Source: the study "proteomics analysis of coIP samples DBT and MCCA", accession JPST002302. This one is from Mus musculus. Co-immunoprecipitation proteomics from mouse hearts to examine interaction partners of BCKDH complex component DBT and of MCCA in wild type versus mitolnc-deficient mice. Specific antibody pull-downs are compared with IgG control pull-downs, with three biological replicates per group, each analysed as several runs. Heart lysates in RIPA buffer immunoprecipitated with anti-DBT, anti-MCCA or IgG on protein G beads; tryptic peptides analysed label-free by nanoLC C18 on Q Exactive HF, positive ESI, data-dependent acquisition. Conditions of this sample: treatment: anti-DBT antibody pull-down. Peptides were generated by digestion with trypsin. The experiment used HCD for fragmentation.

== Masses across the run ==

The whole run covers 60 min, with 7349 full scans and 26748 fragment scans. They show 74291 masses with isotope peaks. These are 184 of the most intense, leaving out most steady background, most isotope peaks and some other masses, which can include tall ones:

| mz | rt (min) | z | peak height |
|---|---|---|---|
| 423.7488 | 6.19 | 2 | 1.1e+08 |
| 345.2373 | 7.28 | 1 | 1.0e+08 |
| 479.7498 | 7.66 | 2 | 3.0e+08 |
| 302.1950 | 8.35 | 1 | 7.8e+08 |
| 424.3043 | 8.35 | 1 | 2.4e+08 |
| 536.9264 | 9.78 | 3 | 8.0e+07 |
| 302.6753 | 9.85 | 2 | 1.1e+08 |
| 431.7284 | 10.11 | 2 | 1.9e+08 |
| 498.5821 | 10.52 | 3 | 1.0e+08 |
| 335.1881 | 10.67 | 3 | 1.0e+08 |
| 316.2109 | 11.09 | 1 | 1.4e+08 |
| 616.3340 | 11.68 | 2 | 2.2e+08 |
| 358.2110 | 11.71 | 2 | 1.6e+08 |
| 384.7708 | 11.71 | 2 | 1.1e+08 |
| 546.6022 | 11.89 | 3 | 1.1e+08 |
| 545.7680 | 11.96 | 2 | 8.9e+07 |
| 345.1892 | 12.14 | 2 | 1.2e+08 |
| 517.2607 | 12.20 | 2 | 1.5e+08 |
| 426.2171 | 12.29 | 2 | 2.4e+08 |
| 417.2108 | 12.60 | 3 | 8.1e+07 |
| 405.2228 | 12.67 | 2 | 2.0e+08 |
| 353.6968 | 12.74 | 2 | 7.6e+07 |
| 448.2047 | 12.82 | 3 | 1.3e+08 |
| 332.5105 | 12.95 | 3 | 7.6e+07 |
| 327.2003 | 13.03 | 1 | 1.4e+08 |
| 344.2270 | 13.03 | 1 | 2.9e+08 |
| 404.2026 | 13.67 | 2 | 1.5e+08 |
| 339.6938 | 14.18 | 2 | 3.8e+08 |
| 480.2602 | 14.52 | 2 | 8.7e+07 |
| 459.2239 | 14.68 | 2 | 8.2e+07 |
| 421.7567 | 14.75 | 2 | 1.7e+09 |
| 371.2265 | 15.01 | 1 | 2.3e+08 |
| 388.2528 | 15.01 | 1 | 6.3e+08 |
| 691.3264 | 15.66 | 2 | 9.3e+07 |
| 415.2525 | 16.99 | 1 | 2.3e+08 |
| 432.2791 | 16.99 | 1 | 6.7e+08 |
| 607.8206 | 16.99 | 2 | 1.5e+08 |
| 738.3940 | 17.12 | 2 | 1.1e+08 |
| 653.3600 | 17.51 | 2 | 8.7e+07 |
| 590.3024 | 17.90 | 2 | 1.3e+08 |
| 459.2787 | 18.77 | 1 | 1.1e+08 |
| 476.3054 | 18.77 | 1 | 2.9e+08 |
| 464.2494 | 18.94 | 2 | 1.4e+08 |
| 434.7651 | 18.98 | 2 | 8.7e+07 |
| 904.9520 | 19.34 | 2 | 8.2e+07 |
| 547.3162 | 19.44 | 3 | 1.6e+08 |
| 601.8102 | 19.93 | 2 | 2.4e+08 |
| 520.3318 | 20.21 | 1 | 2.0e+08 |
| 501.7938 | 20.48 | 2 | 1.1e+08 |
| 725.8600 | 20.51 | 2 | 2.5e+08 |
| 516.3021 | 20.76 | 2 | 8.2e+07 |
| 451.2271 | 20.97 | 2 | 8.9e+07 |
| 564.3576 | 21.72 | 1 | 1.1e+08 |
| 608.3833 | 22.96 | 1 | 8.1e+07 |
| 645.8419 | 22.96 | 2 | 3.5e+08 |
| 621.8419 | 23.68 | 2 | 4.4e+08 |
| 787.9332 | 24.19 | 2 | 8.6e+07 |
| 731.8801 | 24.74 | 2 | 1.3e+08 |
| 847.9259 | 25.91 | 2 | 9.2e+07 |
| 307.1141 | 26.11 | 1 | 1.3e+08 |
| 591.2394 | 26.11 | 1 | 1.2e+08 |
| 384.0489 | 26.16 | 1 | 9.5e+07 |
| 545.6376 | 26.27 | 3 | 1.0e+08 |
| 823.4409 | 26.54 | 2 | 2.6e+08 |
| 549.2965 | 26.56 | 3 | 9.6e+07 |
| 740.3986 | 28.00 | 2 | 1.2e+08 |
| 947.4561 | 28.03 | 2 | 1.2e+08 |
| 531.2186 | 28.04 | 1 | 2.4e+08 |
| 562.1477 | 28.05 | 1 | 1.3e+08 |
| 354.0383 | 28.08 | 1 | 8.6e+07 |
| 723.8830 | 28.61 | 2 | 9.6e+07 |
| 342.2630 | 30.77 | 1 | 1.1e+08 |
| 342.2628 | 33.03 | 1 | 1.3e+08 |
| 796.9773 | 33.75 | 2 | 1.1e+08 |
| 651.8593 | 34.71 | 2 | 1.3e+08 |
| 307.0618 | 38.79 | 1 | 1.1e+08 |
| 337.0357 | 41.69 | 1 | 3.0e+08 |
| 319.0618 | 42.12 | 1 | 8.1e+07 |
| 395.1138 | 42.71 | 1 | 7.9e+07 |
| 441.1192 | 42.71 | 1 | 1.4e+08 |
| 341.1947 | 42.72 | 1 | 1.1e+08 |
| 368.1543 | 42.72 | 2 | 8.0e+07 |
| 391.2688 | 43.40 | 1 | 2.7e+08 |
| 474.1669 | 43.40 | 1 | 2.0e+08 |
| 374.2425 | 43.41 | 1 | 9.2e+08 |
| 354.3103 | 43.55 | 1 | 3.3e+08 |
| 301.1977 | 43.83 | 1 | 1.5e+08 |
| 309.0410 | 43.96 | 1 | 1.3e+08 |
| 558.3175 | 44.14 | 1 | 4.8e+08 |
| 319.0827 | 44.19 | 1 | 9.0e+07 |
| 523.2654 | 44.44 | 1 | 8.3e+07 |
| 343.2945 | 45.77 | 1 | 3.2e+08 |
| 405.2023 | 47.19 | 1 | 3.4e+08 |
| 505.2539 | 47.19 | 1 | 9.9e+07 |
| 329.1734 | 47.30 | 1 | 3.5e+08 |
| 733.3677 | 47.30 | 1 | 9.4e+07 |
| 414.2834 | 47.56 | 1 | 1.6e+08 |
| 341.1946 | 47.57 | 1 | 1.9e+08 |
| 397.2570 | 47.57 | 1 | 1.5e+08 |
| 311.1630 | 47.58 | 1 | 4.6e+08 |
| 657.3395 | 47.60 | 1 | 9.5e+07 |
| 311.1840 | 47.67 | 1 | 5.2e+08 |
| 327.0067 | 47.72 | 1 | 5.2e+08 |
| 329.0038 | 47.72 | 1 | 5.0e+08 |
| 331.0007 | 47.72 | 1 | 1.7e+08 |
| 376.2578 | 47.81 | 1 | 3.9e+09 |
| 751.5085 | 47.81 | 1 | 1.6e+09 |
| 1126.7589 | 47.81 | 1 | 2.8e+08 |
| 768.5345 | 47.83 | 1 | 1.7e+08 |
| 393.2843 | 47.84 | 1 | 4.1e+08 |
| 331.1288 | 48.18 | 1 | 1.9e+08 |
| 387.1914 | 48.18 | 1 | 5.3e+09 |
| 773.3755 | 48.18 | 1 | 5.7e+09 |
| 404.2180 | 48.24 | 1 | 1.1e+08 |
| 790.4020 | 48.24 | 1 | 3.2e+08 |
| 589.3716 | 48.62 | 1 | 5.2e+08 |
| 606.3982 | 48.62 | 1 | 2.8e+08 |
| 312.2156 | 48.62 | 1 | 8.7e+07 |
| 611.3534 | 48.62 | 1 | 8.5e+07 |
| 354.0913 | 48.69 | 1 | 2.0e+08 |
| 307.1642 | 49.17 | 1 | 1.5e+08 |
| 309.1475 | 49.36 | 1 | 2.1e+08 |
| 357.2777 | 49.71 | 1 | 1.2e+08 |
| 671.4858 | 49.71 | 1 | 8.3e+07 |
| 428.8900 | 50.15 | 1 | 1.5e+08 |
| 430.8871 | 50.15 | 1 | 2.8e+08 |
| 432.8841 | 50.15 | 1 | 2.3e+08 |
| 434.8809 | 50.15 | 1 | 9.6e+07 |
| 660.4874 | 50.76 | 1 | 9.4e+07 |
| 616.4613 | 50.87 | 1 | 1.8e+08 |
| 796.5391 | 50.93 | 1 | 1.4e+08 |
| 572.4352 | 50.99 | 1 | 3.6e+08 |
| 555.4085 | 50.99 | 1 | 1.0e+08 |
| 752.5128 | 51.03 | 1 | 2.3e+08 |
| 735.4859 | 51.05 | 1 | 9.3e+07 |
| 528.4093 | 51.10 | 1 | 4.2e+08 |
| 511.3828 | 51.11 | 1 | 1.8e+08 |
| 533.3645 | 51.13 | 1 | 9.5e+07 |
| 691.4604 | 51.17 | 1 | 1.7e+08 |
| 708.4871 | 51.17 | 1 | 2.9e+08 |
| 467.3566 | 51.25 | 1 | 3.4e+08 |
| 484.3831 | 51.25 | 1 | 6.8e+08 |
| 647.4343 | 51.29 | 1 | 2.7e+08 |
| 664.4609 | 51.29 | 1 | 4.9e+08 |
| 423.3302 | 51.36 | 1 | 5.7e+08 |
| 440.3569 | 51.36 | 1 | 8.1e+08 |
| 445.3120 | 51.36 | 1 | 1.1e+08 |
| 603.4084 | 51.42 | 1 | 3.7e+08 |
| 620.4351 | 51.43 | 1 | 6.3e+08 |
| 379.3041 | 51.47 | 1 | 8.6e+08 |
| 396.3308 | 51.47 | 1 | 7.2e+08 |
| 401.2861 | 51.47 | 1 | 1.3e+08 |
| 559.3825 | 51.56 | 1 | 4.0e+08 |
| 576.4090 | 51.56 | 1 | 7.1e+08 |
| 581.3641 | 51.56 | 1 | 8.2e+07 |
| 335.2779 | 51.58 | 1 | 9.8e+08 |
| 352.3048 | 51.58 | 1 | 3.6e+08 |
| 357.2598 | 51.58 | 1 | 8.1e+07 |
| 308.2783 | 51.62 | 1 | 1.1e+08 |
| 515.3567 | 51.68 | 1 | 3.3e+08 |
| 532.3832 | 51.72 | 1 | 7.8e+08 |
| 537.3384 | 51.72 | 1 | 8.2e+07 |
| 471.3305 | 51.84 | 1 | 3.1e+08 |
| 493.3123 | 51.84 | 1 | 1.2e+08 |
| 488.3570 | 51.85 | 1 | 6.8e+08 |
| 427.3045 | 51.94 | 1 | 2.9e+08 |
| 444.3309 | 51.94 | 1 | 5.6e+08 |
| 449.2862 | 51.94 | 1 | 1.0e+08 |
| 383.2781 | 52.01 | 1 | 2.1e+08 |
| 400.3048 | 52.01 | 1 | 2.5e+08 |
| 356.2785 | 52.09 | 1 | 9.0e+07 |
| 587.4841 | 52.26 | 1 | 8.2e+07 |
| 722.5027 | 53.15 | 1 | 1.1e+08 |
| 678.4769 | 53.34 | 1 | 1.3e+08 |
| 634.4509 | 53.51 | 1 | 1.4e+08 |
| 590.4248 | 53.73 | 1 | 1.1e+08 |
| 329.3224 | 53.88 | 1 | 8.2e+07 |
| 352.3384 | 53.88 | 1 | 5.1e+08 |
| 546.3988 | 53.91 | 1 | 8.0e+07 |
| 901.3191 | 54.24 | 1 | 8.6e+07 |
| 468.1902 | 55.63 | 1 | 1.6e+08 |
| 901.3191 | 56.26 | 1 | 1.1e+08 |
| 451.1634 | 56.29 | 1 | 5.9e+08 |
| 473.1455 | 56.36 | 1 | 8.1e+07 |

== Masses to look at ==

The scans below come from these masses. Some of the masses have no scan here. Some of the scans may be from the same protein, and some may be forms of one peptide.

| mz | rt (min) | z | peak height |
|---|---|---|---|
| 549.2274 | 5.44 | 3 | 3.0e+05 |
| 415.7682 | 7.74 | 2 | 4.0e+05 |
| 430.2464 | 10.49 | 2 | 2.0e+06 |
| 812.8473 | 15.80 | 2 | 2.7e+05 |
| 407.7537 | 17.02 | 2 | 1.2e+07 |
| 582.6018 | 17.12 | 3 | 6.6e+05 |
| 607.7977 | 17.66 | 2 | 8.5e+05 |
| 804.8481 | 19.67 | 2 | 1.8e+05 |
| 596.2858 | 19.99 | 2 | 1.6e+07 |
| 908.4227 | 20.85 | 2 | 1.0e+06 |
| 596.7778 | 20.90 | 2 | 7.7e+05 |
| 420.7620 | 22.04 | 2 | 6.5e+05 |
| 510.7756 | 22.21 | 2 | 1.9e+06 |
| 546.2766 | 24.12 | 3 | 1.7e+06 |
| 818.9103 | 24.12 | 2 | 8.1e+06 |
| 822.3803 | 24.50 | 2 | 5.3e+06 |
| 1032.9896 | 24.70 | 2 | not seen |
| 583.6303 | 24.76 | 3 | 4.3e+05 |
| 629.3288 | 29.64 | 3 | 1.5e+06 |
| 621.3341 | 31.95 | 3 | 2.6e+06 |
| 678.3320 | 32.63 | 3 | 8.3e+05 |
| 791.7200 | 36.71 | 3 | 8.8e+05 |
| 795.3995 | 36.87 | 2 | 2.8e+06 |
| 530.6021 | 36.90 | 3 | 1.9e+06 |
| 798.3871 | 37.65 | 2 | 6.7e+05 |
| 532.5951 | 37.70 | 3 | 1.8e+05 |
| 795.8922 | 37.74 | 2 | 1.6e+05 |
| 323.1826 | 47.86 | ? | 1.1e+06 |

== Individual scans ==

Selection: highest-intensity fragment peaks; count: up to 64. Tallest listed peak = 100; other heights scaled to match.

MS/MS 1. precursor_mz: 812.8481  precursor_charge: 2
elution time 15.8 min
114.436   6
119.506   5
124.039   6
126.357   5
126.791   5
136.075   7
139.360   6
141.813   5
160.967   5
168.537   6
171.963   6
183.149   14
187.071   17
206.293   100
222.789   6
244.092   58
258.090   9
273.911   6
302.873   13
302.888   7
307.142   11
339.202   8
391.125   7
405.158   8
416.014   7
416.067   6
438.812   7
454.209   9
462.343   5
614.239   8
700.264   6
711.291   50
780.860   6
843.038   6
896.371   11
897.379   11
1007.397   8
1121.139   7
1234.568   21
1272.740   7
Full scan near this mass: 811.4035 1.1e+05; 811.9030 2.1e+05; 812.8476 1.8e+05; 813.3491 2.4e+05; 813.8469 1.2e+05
Leading candidate: DAGM(ox)PIQGQPC(cam)FC(cam)K
Assignment confidence: 99%
Close rivals: nothing close
From: Protein argonaute-2 (Ago2, Q8CJG0) (or a close relative)
What each peak is:
mz,ion
187.071,b2+
244.092,b3+
258.090,internal PC(cam)
307.142,y2+
339.202,internal PIQ
391.125,b4+
405.158,internal PC(cam)F
454.209,y3+
614.239,y4+
711.291,y5+
896.371,y7+
897.379,b9-NH3+
1007.397,y8-NH3+
1234.568,y10+

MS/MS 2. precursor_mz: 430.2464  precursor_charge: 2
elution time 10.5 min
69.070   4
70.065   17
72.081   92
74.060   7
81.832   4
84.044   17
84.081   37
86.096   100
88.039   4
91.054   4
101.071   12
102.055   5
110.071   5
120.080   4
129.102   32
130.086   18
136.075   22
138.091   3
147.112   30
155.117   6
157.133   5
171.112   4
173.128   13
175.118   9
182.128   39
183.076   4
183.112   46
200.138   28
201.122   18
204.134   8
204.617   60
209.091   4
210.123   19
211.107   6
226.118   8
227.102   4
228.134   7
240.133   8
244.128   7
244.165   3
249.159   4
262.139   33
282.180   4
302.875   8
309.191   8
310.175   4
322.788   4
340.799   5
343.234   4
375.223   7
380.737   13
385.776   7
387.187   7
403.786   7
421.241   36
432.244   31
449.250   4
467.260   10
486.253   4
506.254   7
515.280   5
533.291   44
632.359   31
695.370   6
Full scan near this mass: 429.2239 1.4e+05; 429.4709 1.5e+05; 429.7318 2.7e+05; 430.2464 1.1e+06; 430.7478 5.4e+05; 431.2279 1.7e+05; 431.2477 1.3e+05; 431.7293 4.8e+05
Leading candidate: no reliable match

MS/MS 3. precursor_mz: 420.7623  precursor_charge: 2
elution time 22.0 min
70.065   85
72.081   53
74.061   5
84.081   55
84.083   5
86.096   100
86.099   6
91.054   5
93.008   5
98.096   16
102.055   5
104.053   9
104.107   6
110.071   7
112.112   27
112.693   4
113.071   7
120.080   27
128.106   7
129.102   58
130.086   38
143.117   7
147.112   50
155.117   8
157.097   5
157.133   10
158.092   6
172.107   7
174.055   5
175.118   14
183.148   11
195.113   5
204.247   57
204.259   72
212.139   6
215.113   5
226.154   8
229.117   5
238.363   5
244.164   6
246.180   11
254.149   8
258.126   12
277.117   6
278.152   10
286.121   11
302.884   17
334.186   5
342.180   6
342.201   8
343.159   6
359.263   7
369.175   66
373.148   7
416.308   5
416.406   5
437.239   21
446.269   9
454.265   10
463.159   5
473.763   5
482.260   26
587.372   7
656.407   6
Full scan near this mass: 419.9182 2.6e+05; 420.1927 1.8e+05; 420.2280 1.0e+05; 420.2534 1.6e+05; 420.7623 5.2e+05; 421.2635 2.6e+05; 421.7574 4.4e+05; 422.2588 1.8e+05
Leading candidate: (+26)-LNDLLVK
Assignment confidence: 90%
Close rivals: nothing close
From: Heat shock protein 75 kDa, mitochondrial (Trap1, Q9CQN1) (or a close relative)
What each peak is:
mz,ion
72.081,imm V
84.081,imm K-NH3
86.096,imm L/I
112.112,a1+
129.102,y1-H2O+
130.086,y1-NH3+
147.112,y1+
226.154,a2+
246.180,y2+
254.149,b2+
342.201,internal DLL
343.159,internal NDL
359.263,y3+
369.175,b3+
454.265,a4+
482.260,b4+
587.372,y5+

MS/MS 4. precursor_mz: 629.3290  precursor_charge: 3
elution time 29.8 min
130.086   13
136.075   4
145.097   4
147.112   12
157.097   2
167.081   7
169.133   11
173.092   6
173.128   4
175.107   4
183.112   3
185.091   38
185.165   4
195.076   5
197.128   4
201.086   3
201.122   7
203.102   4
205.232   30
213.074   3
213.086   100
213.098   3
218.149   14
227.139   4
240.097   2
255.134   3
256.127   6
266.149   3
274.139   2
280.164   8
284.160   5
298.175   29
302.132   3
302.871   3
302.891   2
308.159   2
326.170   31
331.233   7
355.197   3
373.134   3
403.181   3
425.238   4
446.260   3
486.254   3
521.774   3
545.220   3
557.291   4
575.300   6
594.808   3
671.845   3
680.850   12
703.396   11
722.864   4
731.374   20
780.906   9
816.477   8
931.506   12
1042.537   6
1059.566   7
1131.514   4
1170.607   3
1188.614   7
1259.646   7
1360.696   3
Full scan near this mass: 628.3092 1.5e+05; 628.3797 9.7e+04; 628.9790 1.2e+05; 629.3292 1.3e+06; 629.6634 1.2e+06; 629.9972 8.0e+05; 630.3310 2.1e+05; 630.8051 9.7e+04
Leading candidate: (+26)-EGIVTTAEQDIKEDIAK
Assignment confidence: 90%
Close rivals: nothing close
From: Heat shock protein 75 kDa, mitochondrial (Trap1, Q9CQN1)
What each peak is:
mz,ion
130.086,y1-NH3+
145.097,internal TA-CO
147.112,y1+
173.092,internal TA
175.107,internal TT-CO
185.091,a2+
195.076,b2-H2O+
201.086,internal AE
201.122,y2-NH3+
203.102,internal TT
213.086,b2+
218.149,y2+
256.127,internal TTA-H2O
274.139,internal TTA
298.175,a3+
302.132,internal TAE
308.159,b3-H2O+
326.170,b3+
331.233,y3+
373.134,internal EQD
403.181,internal TTAE
425.238,b4+
446.260,y4+
486.254,internal DIKE
521.774,y9-NH3++
557.291,y5-H2O+
575.300,y5+
594.808,y10++
671.845,y12-H2O++
680.850,y12++
703.396,y6+
722.864,y13-NH3++
731.374,y13++
780.906,y14++
816.477,y7+
931.506,y8+
1042.537,y9-NH3+
1059.566,y9+
1170.607,y10-H2O+
1188.614,y10+
1259.646,y11+
1360.696,y12+

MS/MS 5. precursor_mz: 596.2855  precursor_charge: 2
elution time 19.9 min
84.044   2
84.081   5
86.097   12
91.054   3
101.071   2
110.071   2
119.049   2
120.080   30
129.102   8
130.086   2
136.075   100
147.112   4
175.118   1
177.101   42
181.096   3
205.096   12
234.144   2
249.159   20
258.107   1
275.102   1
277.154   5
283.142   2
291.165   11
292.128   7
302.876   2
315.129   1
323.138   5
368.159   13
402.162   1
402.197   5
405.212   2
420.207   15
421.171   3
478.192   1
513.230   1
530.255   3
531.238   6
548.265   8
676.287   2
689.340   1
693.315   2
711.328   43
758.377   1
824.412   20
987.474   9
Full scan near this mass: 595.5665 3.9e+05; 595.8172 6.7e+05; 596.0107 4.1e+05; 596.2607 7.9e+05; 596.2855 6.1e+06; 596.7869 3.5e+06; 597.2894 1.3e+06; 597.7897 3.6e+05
Leading candidate: GFYIYQEGSK
Assignment confidence: 99%
Close rivals: nothing close
From: Trifunctional enzyme subunit alpha, mitochondrial (Hadha, Q8BMS1)
What each peak is:
mz,ion
84.044,imm E-H2O
84.081,imm K-NH3
86.097,imm L/I
101.071,imm Q
120.080,imm F
129.102,y1-H2O+
130.086,y1-NH3+
136.075,imm Y
147.112,y1+
177.101,a2+
205.096,b2+
234.144,y2+
249.159,internal YI-CO
258.107,internal QE
277.154,internal YI
291.165,y3+
292.128,internal YQ
315.129,internal QEG
368.159,b3+
402.162,internal QEGS
402.197,y4-H2O+
405.212,internal IYQ
420.207,y4+
421.171,internal YQE
478.192,internal YQEG
530.255,y5-H2O+
531.238,y5-NH3+
548.265,y5+
693.315,y6-H2O+
711.328,y6+
824.412,y7+
987.474,y8+

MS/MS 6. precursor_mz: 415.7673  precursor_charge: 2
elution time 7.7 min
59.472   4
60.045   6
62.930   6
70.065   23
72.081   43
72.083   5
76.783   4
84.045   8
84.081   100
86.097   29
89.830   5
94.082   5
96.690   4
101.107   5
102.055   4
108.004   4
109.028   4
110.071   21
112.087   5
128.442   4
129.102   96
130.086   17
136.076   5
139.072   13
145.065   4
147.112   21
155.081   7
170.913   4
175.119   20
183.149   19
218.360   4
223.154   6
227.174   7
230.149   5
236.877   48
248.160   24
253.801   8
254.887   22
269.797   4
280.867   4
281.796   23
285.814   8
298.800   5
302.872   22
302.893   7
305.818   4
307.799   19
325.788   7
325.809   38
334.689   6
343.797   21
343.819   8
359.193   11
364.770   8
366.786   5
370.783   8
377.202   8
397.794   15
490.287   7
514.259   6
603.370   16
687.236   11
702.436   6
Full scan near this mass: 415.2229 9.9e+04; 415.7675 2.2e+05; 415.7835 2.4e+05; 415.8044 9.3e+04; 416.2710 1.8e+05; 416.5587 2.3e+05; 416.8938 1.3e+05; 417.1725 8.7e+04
Leading candidate: KVLLETK
Assignment confidence: 90%
Close rivals: nothing close
From: Krev interaction trapped protein 1 (Krit1, Q6S5J6)
What each peak is:
mz,ion
72.081,imm V
84.045,imm E-H2O
84.081,imm K-NH3
86.097,imm L/I
101.107,a1+
102.055,imm E
129.102,y1-H2O+
130.086,y1-NH3+
147.112,y1+
230.149,y2-H2O+
248.160,y2+
359.193,y3-H2O+
377.202,y3+
490.287,y4+
603.370,y5+
702.436,y6+

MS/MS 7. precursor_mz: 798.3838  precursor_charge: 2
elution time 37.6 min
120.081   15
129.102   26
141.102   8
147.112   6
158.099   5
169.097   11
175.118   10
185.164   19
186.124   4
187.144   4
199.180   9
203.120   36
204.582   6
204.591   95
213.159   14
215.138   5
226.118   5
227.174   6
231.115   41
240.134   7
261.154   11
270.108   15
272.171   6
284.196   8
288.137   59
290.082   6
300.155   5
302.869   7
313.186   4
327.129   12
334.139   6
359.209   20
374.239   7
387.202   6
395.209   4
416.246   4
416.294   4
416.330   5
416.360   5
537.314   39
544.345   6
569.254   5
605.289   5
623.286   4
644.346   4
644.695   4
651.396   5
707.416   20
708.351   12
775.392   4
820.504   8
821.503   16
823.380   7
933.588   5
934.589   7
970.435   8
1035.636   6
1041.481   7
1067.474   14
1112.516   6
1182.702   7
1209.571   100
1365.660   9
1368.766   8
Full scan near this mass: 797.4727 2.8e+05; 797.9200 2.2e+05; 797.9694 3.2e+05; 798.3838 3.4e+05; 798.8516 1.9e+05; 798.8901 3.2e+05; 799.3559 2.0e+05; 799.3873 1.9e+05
Leading candidate: MVGVPAAFDMMLTGR
Assignment confidence: 90%
Close rivals: nothing close
From: Trifunctional enzyme subunit alpha, mitochondrial (Hadha, Q8BMS1)
What each peak is:
mz,ion
120.081,imm F
175.118,y1+
203.120,a2+
231.115,b2+
240.134,internal PAA
288.137,b3+
334.139,internal AFD
359.209,a4+
387.202,b4+
605.289,y11++
708.351,y6+
823.380,y7+
1041.481,y9+
1112.516,y10+
1209.571,y11+
1365.660,y13+

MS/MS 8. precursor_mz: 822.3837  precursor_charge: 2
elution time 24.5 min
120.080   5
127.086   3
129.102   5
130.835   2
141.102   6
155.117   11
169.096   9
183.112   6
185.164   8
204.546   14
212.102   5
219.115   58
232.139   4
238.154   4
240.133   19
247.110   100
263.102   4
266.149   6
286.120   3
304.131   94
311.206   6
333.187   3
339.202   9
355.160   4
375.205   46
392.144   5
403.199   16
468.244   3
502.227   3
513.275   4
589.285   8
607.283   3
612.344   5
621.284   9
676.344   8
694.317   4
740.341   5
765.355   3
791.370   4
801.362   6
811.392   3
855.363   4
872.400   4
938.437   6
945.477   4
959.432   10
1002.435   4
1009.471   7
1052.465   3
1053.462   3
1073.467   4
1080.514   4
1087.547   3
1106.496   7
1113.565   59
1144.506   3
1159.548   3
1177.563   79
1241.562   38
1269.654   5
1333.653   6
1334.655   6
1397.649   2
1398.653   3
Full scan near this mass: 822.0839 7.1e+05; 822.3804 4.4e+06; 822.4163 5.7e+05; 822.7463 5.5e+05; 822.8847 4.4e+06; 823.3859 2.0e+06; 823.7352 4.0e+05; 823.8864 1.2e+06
Leading candidate: M(ox)VGVPAAFDMM(diox)LTGR
Assignment confidence: 45%
Close rivals: M(ox)VGVPAAFDM(diox)MLTGR (40%)
These differ only in where the modification sits.
From: Trifunctional enzyme subunit alpha, mitochondrial (Hadha, Q8BMS1)
What each peak is, taking the likeliest candidate:
mz,ion
120.080,imm F
141.102,internal PA-CO
169.096,internal PA
183.112,b2-CH4SO+
219.115,a2+
232.139,y2+
240.133,b3-CH4SO+
247.110,b2+
263.102,internal FD
286.120,b3-H2O+
304.131,b3+
333.187,y3+
339.202,b4-CH4SO+
375.205,a4+
403.199,b4+
502.227,internal PAAFD
621.284,y11++
740.341,y6+
855.363,y7+
1002.435,y8+
1073.467,y9+
1144.506,y10+
1241.562,y11+
1397.649,y13+
1398.653,y13+ iso1

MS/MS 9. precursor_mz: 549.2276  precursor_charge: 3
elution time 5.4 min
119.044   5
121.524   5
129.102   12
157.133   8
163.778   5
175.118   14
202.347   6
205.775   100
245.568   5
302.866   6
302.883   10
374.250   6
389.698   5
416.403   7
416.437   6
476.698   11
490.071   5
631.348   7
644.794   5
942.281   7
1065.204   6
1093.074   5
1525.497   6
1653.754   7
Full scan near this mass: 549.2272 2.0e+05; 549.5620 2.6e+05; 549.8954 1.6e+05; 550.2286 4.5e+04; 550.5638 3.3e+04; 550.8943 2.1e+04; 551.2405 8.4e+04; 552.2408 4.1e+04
Leading candidate: unassigned

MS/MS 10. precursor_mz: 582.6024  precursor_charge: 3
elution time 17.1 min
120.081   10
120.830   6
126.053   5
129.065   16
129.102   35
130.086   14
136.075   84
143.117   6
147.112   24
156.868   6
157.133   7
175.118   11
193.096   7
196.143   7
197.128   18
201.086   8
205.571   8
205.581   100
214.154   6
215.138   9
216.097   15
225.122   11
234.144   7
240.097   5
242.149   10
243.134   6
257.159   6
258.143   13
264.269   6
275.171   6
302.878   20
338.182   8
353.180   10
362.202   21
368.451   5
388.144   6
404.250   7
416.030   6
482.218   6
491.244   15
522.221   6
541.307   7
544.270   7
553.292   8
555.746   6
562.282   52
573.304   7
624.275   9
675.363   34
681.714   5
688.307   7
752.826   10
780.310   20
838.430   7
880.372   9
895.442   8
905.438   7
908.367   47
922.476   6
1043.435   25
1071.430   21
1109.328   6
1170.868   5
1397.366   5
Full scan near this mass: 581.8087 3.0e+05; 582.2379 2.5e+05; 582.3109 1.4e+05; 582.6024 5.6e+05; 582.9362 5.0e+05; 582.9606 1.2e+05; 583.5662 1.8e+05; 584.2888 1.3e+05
Leading candidate: AGLEQGSDAGYLAESQK plus a sodium ion in place of a proton (+21.982 Da), site not determined
Assignment confidence: 90%
Close rivals: nothing close
From: Trifunctional enzyme subunit alpha, mitochondrial (Hadha, Q8BMS1)
What each peak is:
mz,ion
129.065,b2+
129.102,y1-H2O+
130.086,y1-NH3+
136.075,imm Y
147.112,y1+
201.086,internal AE
214.154,a3+
215.138,internal LE-CO
216.097,internal SQ
225.122,internal LE-H2O
242.149,b3+
243.134,internal LE
257.159,y2-H2O+
258.143,y2-NH3+
275.171,y2+
338.182,y6++
353.180,b4-H2O+
362.202,y3+
482.218,b5-NH3+
491.244,y4+
544.270,y5-H2O+
562.282,y5+
624.275,y12++
675.363,y6+
688.307,y13++
752.826,y14++
780.310,b8+
838.430,y7+
880.372,a10+
895.442,y8+
908.367,b10+
1043.435,a11+
1071.430,b11+

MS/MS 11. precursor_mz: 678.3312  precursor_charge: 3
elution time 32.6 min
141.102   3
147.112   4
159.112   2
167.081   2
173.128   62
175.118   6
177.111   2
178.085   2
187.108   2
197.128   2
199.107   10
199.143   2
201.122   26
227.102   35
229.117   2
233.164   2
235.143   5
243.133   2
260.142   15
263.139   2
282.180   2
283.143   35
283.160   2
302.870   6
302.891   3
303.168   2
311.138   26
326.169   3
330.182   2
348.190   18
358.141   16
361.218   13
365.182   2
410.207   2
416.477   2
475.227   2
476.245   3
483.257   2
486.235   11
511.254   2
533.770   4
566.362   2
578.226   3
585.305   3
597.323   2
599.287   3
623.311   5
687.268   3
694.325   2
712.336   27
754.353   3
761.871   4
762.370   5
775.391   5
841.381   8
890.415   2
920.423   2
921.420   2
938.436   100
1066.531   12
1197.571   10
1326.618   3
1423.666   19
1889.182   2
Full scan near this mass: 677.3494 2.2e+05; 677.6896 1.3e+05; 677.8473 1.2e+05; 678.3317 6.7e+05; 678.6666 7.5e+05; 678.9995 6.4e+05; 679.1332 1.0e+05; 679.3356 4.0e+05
Leading candidate: SIFYVPEMKPSMFDVSR
Assignment confidence: 99%
Close rivals: nothing close
From: Heat shock protein 75 kDa, mitochondrial (Trap1, Q9CQN1)
What each peak is:
mz,ion
159.112,internal VS-CO
173.128,a2+
175.118,y1+
187.108,internal VS
197.128,internal VP
199.107,internal PE-CO
201.122,b2+
227.102,internal PE
235.143,internal YV-CO
260.142,internal MK
263.139,internal YV
283.143,internal FY-CO
311.138,internal FY
326.169,internal VPE
330.182,b3-H2O+
348.190,b3+
358.141,internal PEM
361.218,y3+
410.207,internal FYV
476.245,y4+
483.257,a4+
486.235,internal PEMK
511.254,b4+
533.770,y9++
578.226,internal PSMFD
599.287,y10++
623.311,y5+
712.336,y12++
754.353,y6+
761.871,y13++
762.370,y13++ iso1
841.381,y7+
920.423,y8-H2O+
921.420,y8-H2O+ iso1
938.436,y8+
1066.531,y9+
1197.571,y10+
1326.618,y11+
1423.666,y12+

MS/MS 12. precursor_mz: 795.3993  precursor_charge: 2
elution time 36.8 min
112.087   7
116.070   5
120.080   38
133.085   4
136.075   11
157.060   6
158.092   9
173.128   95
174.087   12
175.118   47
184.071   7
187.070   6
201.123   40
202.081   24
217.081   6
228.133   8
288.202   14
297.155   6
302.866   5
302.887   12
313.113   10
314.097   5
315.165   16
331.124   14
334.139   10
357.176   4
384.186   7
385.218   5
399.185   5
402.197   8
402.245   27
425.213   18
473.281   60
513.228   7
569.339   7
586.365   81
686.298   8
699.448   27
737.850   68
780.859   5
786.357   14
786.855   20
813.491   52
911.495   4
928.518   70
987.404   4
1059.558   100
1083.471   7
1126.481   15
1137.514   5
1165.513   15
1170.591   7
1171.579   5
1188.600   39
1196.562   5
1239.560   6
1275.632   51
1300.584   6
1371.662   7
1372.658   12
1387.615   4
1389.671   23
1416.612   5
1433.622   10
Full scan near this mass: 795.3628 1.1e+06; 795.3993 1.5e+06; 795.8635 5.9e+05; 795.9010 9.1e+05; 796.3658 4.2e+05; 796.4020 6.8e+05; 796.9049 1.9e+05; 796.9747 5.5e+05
Leading candidate: SLNSEMDNILANLR
Assignment confidence: 99%
Close rivals: nothing close
From: Trifunctional enzyme subunit alpha, mitochondrial (Hadha, Q8BMS1)
What each peak is:
mz,ion
112.087,imm R-NH3
158.092,y1-NH3+
173.128,a2+
174.087,internal NS-CO
175.118,y1+
184.071,internal NS-H2O
201.123,b2+
202.081,internal NS
217.081,internal SE
228.133,internal LN
288.202,y2+
297.155,b3-H2O+
313.113,internal NSE-H2O
315.165,b3+
331.124,internal NSE
384.186,b4-H2O+
385.218,y3-NH3+
402.197,b4+
402.245,y3+
473.281,y4+
513.228,b5-H2O+
569.339,y5-NH3+
586.365,y5+
699.448,y6+
813.491,y7+
911.495,y8-NH3+
928.518,y8+
987.404,b9-NH3+
1059.558,y9+
1170.591,y10-H2O+
1171.579,y10-NH3+
1188.600,y10+
1275.632,y11+
1371.662,y12-H2O+
1372.658,y12-NH3+
1389.671,y12+

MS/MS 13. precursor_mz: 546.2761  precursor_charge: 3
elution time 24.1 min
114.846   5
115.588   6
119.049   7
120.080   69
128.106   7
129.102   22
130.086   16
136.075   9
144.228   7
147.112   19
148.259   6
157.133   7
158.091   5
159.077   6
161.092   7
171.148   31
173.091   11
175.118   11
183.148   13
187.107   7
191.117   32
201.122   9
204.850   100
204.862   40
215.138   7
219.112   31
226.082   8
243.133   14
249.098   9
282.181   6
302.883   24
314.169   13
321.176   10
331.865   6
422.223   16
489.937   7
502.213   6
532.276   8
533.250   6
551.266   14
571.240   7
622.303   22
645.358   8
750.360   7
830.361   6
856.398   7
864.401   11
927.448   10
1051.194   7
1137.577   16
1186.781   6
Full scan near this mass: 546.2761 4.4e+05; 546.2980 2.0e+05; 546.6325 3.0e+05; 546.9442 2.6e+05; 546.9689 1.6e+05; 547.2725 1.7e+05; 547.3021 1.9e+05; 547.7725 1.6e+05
Leading candidate: AFLEALQNQAETSSK
Assignment confidence: 99%
Close rivals: nothing close
From: Heat shock protein 75 kDa, mitochondrial (Trap1, Q9CQN1)
What each peak is:
mz,ion
120.080,imm F
129.102,y1-H2O+
130.086,y1-NH3+
147.112,y1+
161.092,y3++
191.117,a2+
219.112,b2+
314.169,internal LEA
321.176,y3+
422.223,y4+
532.276,b5+
533.250,y5-H2O+
551.266,y5+
622.303,y6+
645.358,b6+
750.360,y7+
864.401,y8+

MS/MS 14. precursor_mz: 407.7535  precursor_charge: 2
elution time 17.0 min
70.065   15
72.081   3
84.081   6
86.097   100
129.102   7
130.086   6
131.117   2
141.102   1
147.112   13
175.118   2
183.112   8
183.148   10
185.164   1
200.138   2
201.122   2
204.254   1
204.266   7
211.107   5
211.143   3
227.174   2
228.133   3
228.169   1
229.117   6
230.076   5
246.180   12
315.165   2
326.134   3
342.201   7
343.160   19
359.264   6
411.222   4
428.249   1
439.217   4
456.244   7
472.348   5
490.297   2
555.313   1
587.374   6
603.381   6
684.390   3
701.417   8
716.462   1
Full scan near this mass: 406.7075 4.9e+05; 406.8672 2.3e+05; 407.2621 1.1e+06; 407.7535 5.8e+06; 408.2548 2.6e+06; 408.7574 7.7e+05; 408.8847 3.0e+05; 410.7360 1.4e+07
Against scan 3, the neutral mass is about 26.02 Da lighter. The peaks in common include scan 3's y1+, y2+, y3+ and y5+. Moved by the same mass: that scan's b2+ to 228.133, b3+ to 343.160, b4+ to 456.244.
Leading candidate: LNDLLVK
Assignment confidence: 99%
Close rivals: nothing close
From: Heat shock protein 75 kDa, mitochondrial (Trap1, Q9CQN1) (or a close relative)
What each peak is:
mz,ion
72.081,imm V
84.081,imm K-NH3
86.097,imm L/I
129.102,y1-H2O+
130.086,y1-NH3+
147.112,y1+
200.138,a2+
201.122,internal DL-CO
211.107,b2-NH3+
227.174,internal LL
228.133,b2+
228.169,y2-H2O+
229.117,internal DL
230.076,internal ND
246.180,y2+
315.165,a3+
326.134,b3-NH3+
342.201,internal DLL
343.160,b3+
359.264,y3+
428.249,a4+
439.217,b4-NH3+
456.244,b4+
472.348,y4+
587.374,y5+
684.390,y6-NH3+
701.417,y6+

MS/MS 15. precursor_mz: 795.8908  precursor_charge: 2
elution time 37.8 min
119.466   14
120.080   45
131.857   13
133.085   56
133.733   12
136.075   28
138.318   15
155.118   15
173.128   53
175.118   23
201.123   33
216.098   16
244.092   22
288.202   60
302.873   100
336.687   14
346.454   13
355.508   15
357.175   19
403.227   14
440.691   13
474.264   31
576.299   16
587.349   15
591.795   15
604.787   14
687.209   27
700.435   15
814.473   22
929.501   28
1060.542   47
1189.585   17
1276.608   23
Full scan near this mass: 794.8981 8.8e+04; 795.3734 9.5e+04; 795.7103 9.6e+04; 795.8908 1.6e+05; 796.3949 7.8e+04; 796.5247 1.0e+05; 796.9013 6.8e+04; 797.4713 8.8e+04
Compared with scan 12, this peptide measures about 0.98 Da heavier. Recurring here: scan 12's b2+, y1+ and y2+. Shifted by that mass: that scan's y3+ to 403.227, y4+ to 474.264, y5+ to 587.349, y6+ to 700.435, y7+ to 814.473.
Leading candidate: SLNSEMDNILAN(deam)LR
Assignment confidence: 99%
Close rivals: nothing close
From: Trifunctional enzyme subunit alpha, mitochondrial (Hadha, Q8BMS1)
What each peak is:
mz,ion
173.128,a2+
175.118,y1+
201.123,b2+
288.202,y2+
403.227,y3+
474.264,y4+
587.349,y5+
700.435,y6+
814.473,y7+
929.501,y8+
1060.542,y9+
1189.585,y10+
1276.608,y11+

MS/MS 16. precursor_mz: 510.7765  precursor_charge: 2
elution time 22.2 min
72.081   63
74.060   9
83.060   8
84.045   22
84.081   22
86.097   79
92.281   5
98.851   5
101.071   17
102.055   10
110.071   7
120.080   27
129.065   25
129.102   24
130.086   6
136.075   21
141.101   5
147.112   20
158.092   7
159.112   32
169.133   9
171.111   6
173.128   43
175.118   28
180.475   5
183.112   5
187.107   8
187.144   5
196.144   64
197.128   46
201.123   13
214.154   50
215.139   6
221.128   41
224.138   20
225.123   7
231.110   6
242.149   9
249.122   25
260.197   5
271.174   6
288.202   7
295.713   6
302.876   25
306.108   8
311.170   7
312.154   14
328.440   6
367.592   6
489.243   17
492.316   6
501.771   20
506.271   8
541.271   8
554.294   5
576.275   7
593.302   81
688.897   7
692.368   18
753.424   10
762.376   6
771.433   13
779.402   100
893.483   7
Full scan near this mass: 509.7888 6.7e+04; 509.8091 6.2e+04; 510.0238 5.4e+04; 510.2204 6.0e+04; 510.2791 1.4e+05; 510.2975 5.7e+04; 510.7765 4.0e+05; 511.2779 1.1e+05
Leading candidate: QISVSW(diox)LR
Assignment confidence: 90%
Close rivals: nothing close
What each peak is:
mz,ion
72.081,imm V
84.045,imm Q-NH3
86.097,imm L/I
101.071,a1+
158.092,y1-NH3+
159.112,internal SV-CO
173.128,internal IS-CO
175.118,y1+
183.112,internal IS-H2O
187.107,internal SV
201.123,internal IS
214.154,a2+
224.138,b2-H2O+
225.123,b2-NH3+
242.149,b2+
271.174,y2-NH3+
288.202,y2+
306.108,internal SW(diox)
311.170,b3-H2O+
312.154,b3-NH3+
489.243,y3-NH3+
501.771,precursor-H2O++
506.271,y3+
576.275,y4-NH3+
593.302,y4+
692.368,y5+
762.376,y6-NH3+
779.402,y6+

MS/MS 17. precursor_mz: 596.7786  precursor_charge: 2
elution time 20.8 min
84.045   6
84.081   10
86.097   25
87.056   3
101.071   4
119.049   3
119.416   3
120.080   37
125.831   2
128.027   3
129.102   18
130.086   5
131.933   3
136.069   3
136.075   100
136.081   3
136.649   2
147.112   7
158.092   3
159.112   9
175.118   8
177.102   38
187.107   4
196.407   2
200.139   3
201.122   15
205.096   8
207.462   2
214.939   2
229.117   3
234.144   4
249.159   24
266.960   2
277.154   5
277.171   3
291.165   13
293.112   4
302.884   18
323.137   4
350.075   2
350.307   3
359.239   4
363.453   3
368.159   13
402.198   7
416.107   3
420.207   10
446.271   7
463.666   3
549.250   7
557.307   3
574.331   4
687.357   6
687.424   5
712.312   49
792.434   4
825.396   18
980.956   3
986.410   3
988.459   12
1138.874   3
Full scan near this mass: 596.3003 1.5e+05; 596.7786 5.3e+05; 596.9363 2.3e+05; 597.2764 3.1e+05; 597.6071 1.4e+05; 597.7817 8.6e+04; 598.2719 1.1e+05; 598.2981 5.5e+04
Compared with scan 5, the neutral mass is about 0.99 Da heavier. Shared peaks include that scan's b2+, b3+, y1+, y2+, y3+ and y4+. Shifted by that mass: scan 5's y5+ to 549.250, y6+ to 712.312, y7+ to 825.396, y8+ to 988.459.
Leading candidate: GFYIYQ(deam)EGSK
Assignment confidence: 99%
Close rivals: nothing close
From: Trifunctional enzyme subunit alpha, mitochondrial (Hadha, Q8BMS1)
What each peak is:
mz,ion
84.045,imm E-H2O
84.081,imm K-NH3
86.097,imm L/I
120.080,imm F
129.102,y1-H2O+
130.086,y1-NH3+
136.075,imm Y
147.112,y1+
177.102,a2+
205.096,b2+
234.144,y2+
249.159,internal YI-CO
277.154,internal YI
291.165,y3+
293.112,internal YQ(deam)
368.159,b3+
402.198,y4-H2O+
420.207,y4+
549.250,y5+
712.312,y6+
825.396,y7+
988.459,y8+

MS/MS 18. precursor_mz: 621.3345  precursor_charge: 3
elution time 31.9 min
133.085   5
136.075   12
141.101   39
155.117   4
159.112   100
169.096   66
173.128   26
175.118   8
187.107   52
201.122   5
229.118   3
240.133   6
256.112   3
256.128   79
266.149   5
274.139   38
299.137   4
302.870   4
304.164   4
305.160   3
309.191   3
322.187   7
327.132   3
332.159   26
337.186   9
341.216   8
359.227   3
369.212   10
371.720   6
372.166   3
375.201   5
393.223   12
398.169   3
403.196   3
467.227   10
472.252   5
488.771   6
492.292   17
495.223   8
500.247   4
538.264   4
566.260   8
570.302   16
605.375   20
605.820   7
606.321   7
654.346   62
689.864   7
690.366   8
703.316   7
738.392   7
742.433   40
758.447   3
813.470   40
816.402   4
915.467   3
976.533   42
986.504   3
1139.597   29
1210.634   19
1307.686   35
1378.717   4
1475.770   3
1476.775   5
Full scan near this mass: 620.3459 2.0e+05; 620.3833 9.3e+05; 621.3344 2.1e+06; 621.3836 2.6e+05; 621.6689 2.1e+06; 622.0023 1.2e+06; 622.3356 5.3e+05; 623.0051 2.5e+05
Leading candidate: SVSIPAPAYYAHLVAFR
Assignment confidence: 99%
Close rivals: nothing close
From: Protein argonaute-2 (Ago2, Q8CJG0) (or a close relative)
What each peak is:
mz,ion
136.075,imm Y
159.112,a2+
169.096,b2-H2O+
173.128,internal SI-CO
175.118,y1+
187.107,b2+
201.122,internal SI
240.133,internal APA
256.128,b3-H2O+
266.149,internal PAP
274.139,b3+
299.137,internal YY-CO
305.160,y2-NH3+
322.187,y2+
327.132,internal YY
332.159,internal PAY
337.186,internal PAPA
369.212,b4-H2O+
371.720,y6++
372.166,internal YAH
393.223,y3+
398.169,internal AYY
403.196,internal APAY
488.771,y8++
492.292,y4+
495.223,internal PAYY
500.247,internal PAPAY
566.260,internal PAYYA
570.302,y9++
605.375,y5+
605.820,y10++
606.321,y10++ iso1
654.346,y11++
689.864,y12++
690.366,y12++ iso1
703.316,internal PAYYAH
738.392,y13++
742.433,y6+
813.470,y7+
976.533,y8+
1139.597,y9+
1210.634,y10+
1307.686,y11+
1378.717,y12+
1475.770,y13+
1476.775,y13+ iso1

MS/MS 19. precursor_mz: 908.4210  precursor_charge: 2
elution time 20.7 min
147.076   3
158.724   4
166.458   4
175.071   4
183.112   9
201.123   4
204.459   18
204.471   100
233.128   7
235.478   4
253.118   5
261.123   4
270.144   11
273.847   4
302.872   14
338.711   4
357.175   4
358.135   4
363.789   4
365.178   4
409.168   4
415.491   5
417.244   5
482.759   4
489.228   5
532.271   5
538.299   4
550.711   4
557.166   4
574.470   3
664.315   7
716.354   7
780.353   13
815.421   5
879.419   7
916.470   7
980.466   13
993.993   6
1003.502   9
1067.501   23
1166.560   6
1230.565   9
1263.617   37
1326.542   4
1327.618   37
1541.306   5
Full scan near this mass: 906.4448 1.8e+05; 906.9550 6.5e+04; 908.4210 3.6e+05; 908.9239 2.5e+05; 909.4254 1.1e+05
Leading candidate: ISSSNPYSTVTM(ox)DELR
Assignment confidence: 99%
Close rivals: nothing close
From: Alpha-actinin-2 (Actn2, Q9JI91)
What each peak is:
mz,ion
183.112,b2-H2O+
201.123,b2+
270.144,b3-H2O+
357.175,b4-H2O+
417.244,y3+
489.228,b5+
532.271,y4+
664.315,y11++
716.354,y6-CH4SO+
780.353,y6+
815.421,y7-CH4SO+
879.419,y7+
916.470,y8-CH4SO+
980.466,y8+
1003.502,y9-CH4SO+
1067.501,y9+
1166.560,y10-CH4SO+
1230.565,y10+
1263.617,y11-CH4SO+
1327.618,y11+

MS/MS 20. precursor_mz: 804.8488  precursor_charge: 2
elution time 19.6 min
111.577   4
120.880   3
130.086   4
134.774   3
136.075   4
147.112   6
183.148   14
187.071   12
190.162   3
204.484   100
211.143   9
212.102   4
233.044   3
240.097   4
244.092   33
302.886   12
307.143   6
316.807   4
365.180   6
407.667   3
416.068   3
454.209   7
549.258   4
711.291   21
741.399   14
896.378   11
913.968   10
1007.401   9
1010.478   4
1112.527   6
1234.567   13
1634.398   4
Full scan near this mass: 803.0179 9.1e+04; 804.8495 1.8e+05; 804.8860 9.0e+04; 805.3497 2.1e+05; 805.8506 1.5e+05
Compared with scan 1, the neutral mass is about 16.00 Da lighter. Recurring here: that scan's b2+, b3+, y2+, y3+, y5+, y7+ and y10+.
Leading candidate: DAGMPIQGQPC(cam)FC(cam)K
Assignment confidence: 99%
Close rivals: nothing close
From: Protein argonaute-2 (Ago2, Q8CJG0) (or a close relative)
What each peak is:
mz,ion
130.086,y1-NH3+
147.112,y1+
187.071,b2+
244.092,b3+
307.143,y2+
454.209,y3+
711.291,y5+
896.378,y7+
1007.401,y8-NH3+
1234.567,y10+

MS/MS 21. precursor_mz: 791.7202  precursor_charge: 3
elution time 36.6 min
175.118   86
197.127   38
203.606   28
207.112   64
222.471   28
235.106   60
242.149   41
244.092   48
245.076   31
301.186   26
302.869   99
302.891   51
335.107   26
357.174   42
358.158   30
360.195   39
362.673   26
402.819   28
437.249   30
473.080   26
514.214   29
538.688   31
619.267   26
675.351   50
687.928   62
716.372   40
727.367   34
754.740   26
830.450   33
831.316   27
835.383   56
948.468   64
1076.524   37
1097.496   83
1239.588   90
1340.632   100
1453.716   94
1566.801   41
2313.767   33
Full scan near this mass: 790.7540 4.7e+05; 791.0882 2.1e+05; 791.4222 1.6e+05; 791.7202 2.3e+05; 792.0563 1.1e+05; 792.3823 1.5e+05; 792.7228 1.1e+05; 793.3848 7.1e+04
Leading candidate: FSSDELQILTYQLC(cam)HTYVR
Assignment confidence: 99%
Close rivals: nothing close
From: Protein argonaute-2 (Ago2, Q8CJG0)
What each peak is:
mz,ion
175.118,y1+
207.112,a2+
235.106,b2+
242.149,internal LQ
245.076,internal DE
358.158,internal DEL
437.249,y3+
675.351,y5+
727.367,y11++
835.383,y6+
948.468,y7+
1076.524,y8+
1239.588,y9+
1340.632,y10+
1453.716,y11+
1566.801,y12+

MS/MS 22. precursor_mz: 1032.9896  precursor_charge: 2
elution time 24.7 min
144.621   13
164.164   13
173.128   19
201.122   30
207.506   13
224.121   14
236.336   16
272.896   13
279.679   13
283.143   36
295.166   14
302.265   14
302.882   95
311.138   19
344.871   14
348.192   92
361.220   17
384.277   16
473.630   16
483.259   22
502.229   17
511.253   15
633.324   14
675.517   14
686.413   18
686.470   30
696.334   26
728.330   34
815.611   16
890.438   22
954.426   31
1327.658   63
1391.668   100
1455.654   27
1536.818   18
Against scan 11, this peptide measures about 31.99 Da heavier. Shared peaks include that scan's b2+, b3+, b4+ and y3+. Moved by the same mass, divided by the ion's charge: that scan's y12+ to 1455.654, y12++ to 728.330.
Leading candidate: SIFYVPEM(ox)KPSM(ox)FDVSR
Assignment confidence: 90%
Close rivals: nothing close
From: Heat shock protein 75 kDa, mitochondrial (Trap1, Q9CQN1)
What each peak is:
mz,ion
173.128,a2+
201.122,b2+
348.192,b3+
361.220,y3+
483.259,a4+
502.229,internal PEM(ox)K
511.253,b4+
696.334,y12-CH4SO++
728.330,y12++
890.438,y8-CH4SO+
954.426,y8+
1455.654,y12+

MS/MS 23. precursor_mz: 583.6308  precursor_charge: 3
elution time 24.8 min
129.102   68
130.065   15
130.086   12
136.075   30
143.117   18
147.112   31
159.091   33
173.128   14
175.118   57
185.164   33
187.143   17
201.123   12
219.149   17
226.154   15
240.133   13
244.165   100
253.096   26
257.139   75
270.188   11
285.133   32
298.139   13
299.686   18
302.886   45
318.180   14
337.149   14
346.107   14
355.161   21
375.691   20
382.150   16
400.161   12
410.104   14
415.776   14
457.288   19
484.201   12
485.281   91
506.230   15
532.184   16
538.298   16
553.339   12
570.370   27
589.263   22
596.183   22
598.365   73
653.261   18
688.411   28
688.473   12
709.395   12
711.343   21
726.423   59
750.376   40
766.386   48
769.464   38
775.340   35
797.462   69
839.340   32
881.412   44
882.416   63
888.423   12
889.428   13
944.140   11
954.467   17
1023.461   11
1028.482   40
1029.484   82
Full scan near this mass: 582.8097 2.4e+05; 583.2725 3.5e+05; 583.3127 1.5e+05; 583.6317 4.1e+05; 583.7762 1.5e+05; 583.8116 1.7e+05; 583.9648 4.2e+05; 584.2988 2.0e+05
Leading candidate: RINTLQAIWM(ox)M(ox)DPK
Assignment confidence: 99%
Close rivals: nothing close
From: Heat shock protein 75 kDa, mitochondrial (Trap1, Q9CQN1)
What each peak is:
mz,ion
129.102,y1-H2O+
130.086,y1-NH3+
147.112,y1+
159.091,imm W
226.154,y2-H2O+
244.165,y2+
299.686,b5++
410.104,internal M(ox)M(ox)D
457.288,a4+
485.281,b4+
506.230,y4+
570.370,a5+
589.263,y5-CH4SO+
596.183,internal WM(ox)M(ox)D
598.365,b5+
653.261,y5+
709.395,b6-NH3+
726.423,b6+
769.464,a7+
775.340,y6-CH4SO+
797.462,b7+
839.340,y6+
888.423,y7-CH4SO+
889.428,y7-CH4SO+ iso1
1023.461,y8+

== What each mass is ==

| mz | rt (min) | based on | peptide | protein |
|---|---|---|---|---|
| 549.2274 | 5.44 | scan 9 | unassigned | - |
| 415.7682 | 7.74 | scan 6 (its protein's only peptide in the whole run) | KVLLETK | Krit1 (rests on one peptide) |
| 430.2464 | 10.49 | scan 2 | unassigned | - |
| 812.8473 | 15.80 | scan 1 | DAGM(ox)PIQGQPC(cam)FC(cam)K | Ago2 (or a close relative) |
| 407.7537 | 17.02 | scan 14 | LNDLLVK | Trap1 (or a close relative) |
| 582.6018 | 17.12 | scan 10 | AGLEQGSDAGYLAESQK with a sodium ion in place of a proton (+21.982 Da) (unlocalised) | Hadha |
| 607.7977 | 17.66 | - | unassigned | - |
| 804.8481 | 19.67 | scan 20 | DAGMPIQGQPC(cam)FC(cam)K | Ago2 (or a close relative) |
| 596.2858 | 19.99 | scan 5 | GFYIYQEGSK | Hadha |
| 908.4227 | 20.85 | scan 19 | ISSSNPYSTVTM(ox)DELR | Actn2 |
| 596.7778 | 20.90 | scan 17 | GFYIYQ(deam)EGSK | Hadha |
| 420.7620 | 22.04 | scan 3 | (+26)-LNDLLVK | Trap1 (or a close relative) |
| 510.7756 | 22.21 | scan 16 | QISVSW(diox)LR | - |
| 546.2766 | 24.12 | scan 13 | AFLEALQNQAETSSK | Trap1 |
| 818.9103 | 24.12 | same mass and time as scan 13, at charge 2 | AFLEALQNQAETSSK | Trap1 |
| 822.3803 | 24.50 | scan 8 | M(ox)VGVPAAFDMM(diox)LTGR (site uncertain) | Hadha |
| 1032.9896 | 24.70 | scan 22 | SIFYVPEM(ox)KPSM(ox)FDVSR | Trap1 |
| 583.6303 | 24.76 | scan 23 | RINTLQAIWM(ox)M(ox)DPK | Trap1 |
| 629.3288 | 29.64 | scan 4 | (+26)-EGIVTTAEQDIKEDIAK | Trap1 |
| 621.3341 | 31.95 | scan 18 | SVSIPAPAYYAHLVAFR | Ago2 (or a close relative) |
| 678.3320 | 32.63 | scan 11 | SIFYVPEMKPSMFDVSR | Trap1 |
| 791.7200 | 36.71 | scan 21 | FSSDELQILTYQLC(cam)HTYVR | Ago2 |
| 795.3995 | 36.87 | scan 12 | SLNSEMDNILANLR | Hadha |
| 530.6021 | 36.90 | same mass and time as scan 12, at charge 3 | SLNSEMDNILANLR | Hadha |
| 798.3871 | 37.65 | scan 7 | MVGVPAAFDMMLTGR | Hadha |
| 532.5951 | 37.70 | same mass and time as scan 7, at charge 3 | MVGVPAAFDMMLTGR | Hadha |
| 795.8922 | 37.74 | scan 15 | SLNSEMDNILAN(deam)LR | Hadha |
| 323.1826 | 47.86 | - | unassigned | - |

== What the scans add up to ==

- Scans 1, 18, 20 and 21: 3 peptides of Protein argonaute-2 (Ago2, Q8CJG0). These scans cover residues 481-494, 775-793 and 797-813 of its 860 residues. 2 of the peptides could also come from a close relative.
- Scans 3, 4, 11, 13, 14, 22 and 23: 5 peptides of Heat shock protein 75 kDa, mitochondrial (Trap1, Q9CQN1). These scans cover residues 184-198, 293-306, 343-359, 452-468 and 695-701 of its 706 residues. 1 of the peptides could also come from a close relative.
- Scans 5, 7, 8, 10, 12, 15 and 17: 4 peptides of Trifunctional enzyme subunit alpha, mitochondrial (Hadha, Q8BMS1). These scans cover residues 191-205, 310-326, 635-644 and 647-660 of its 763 residues.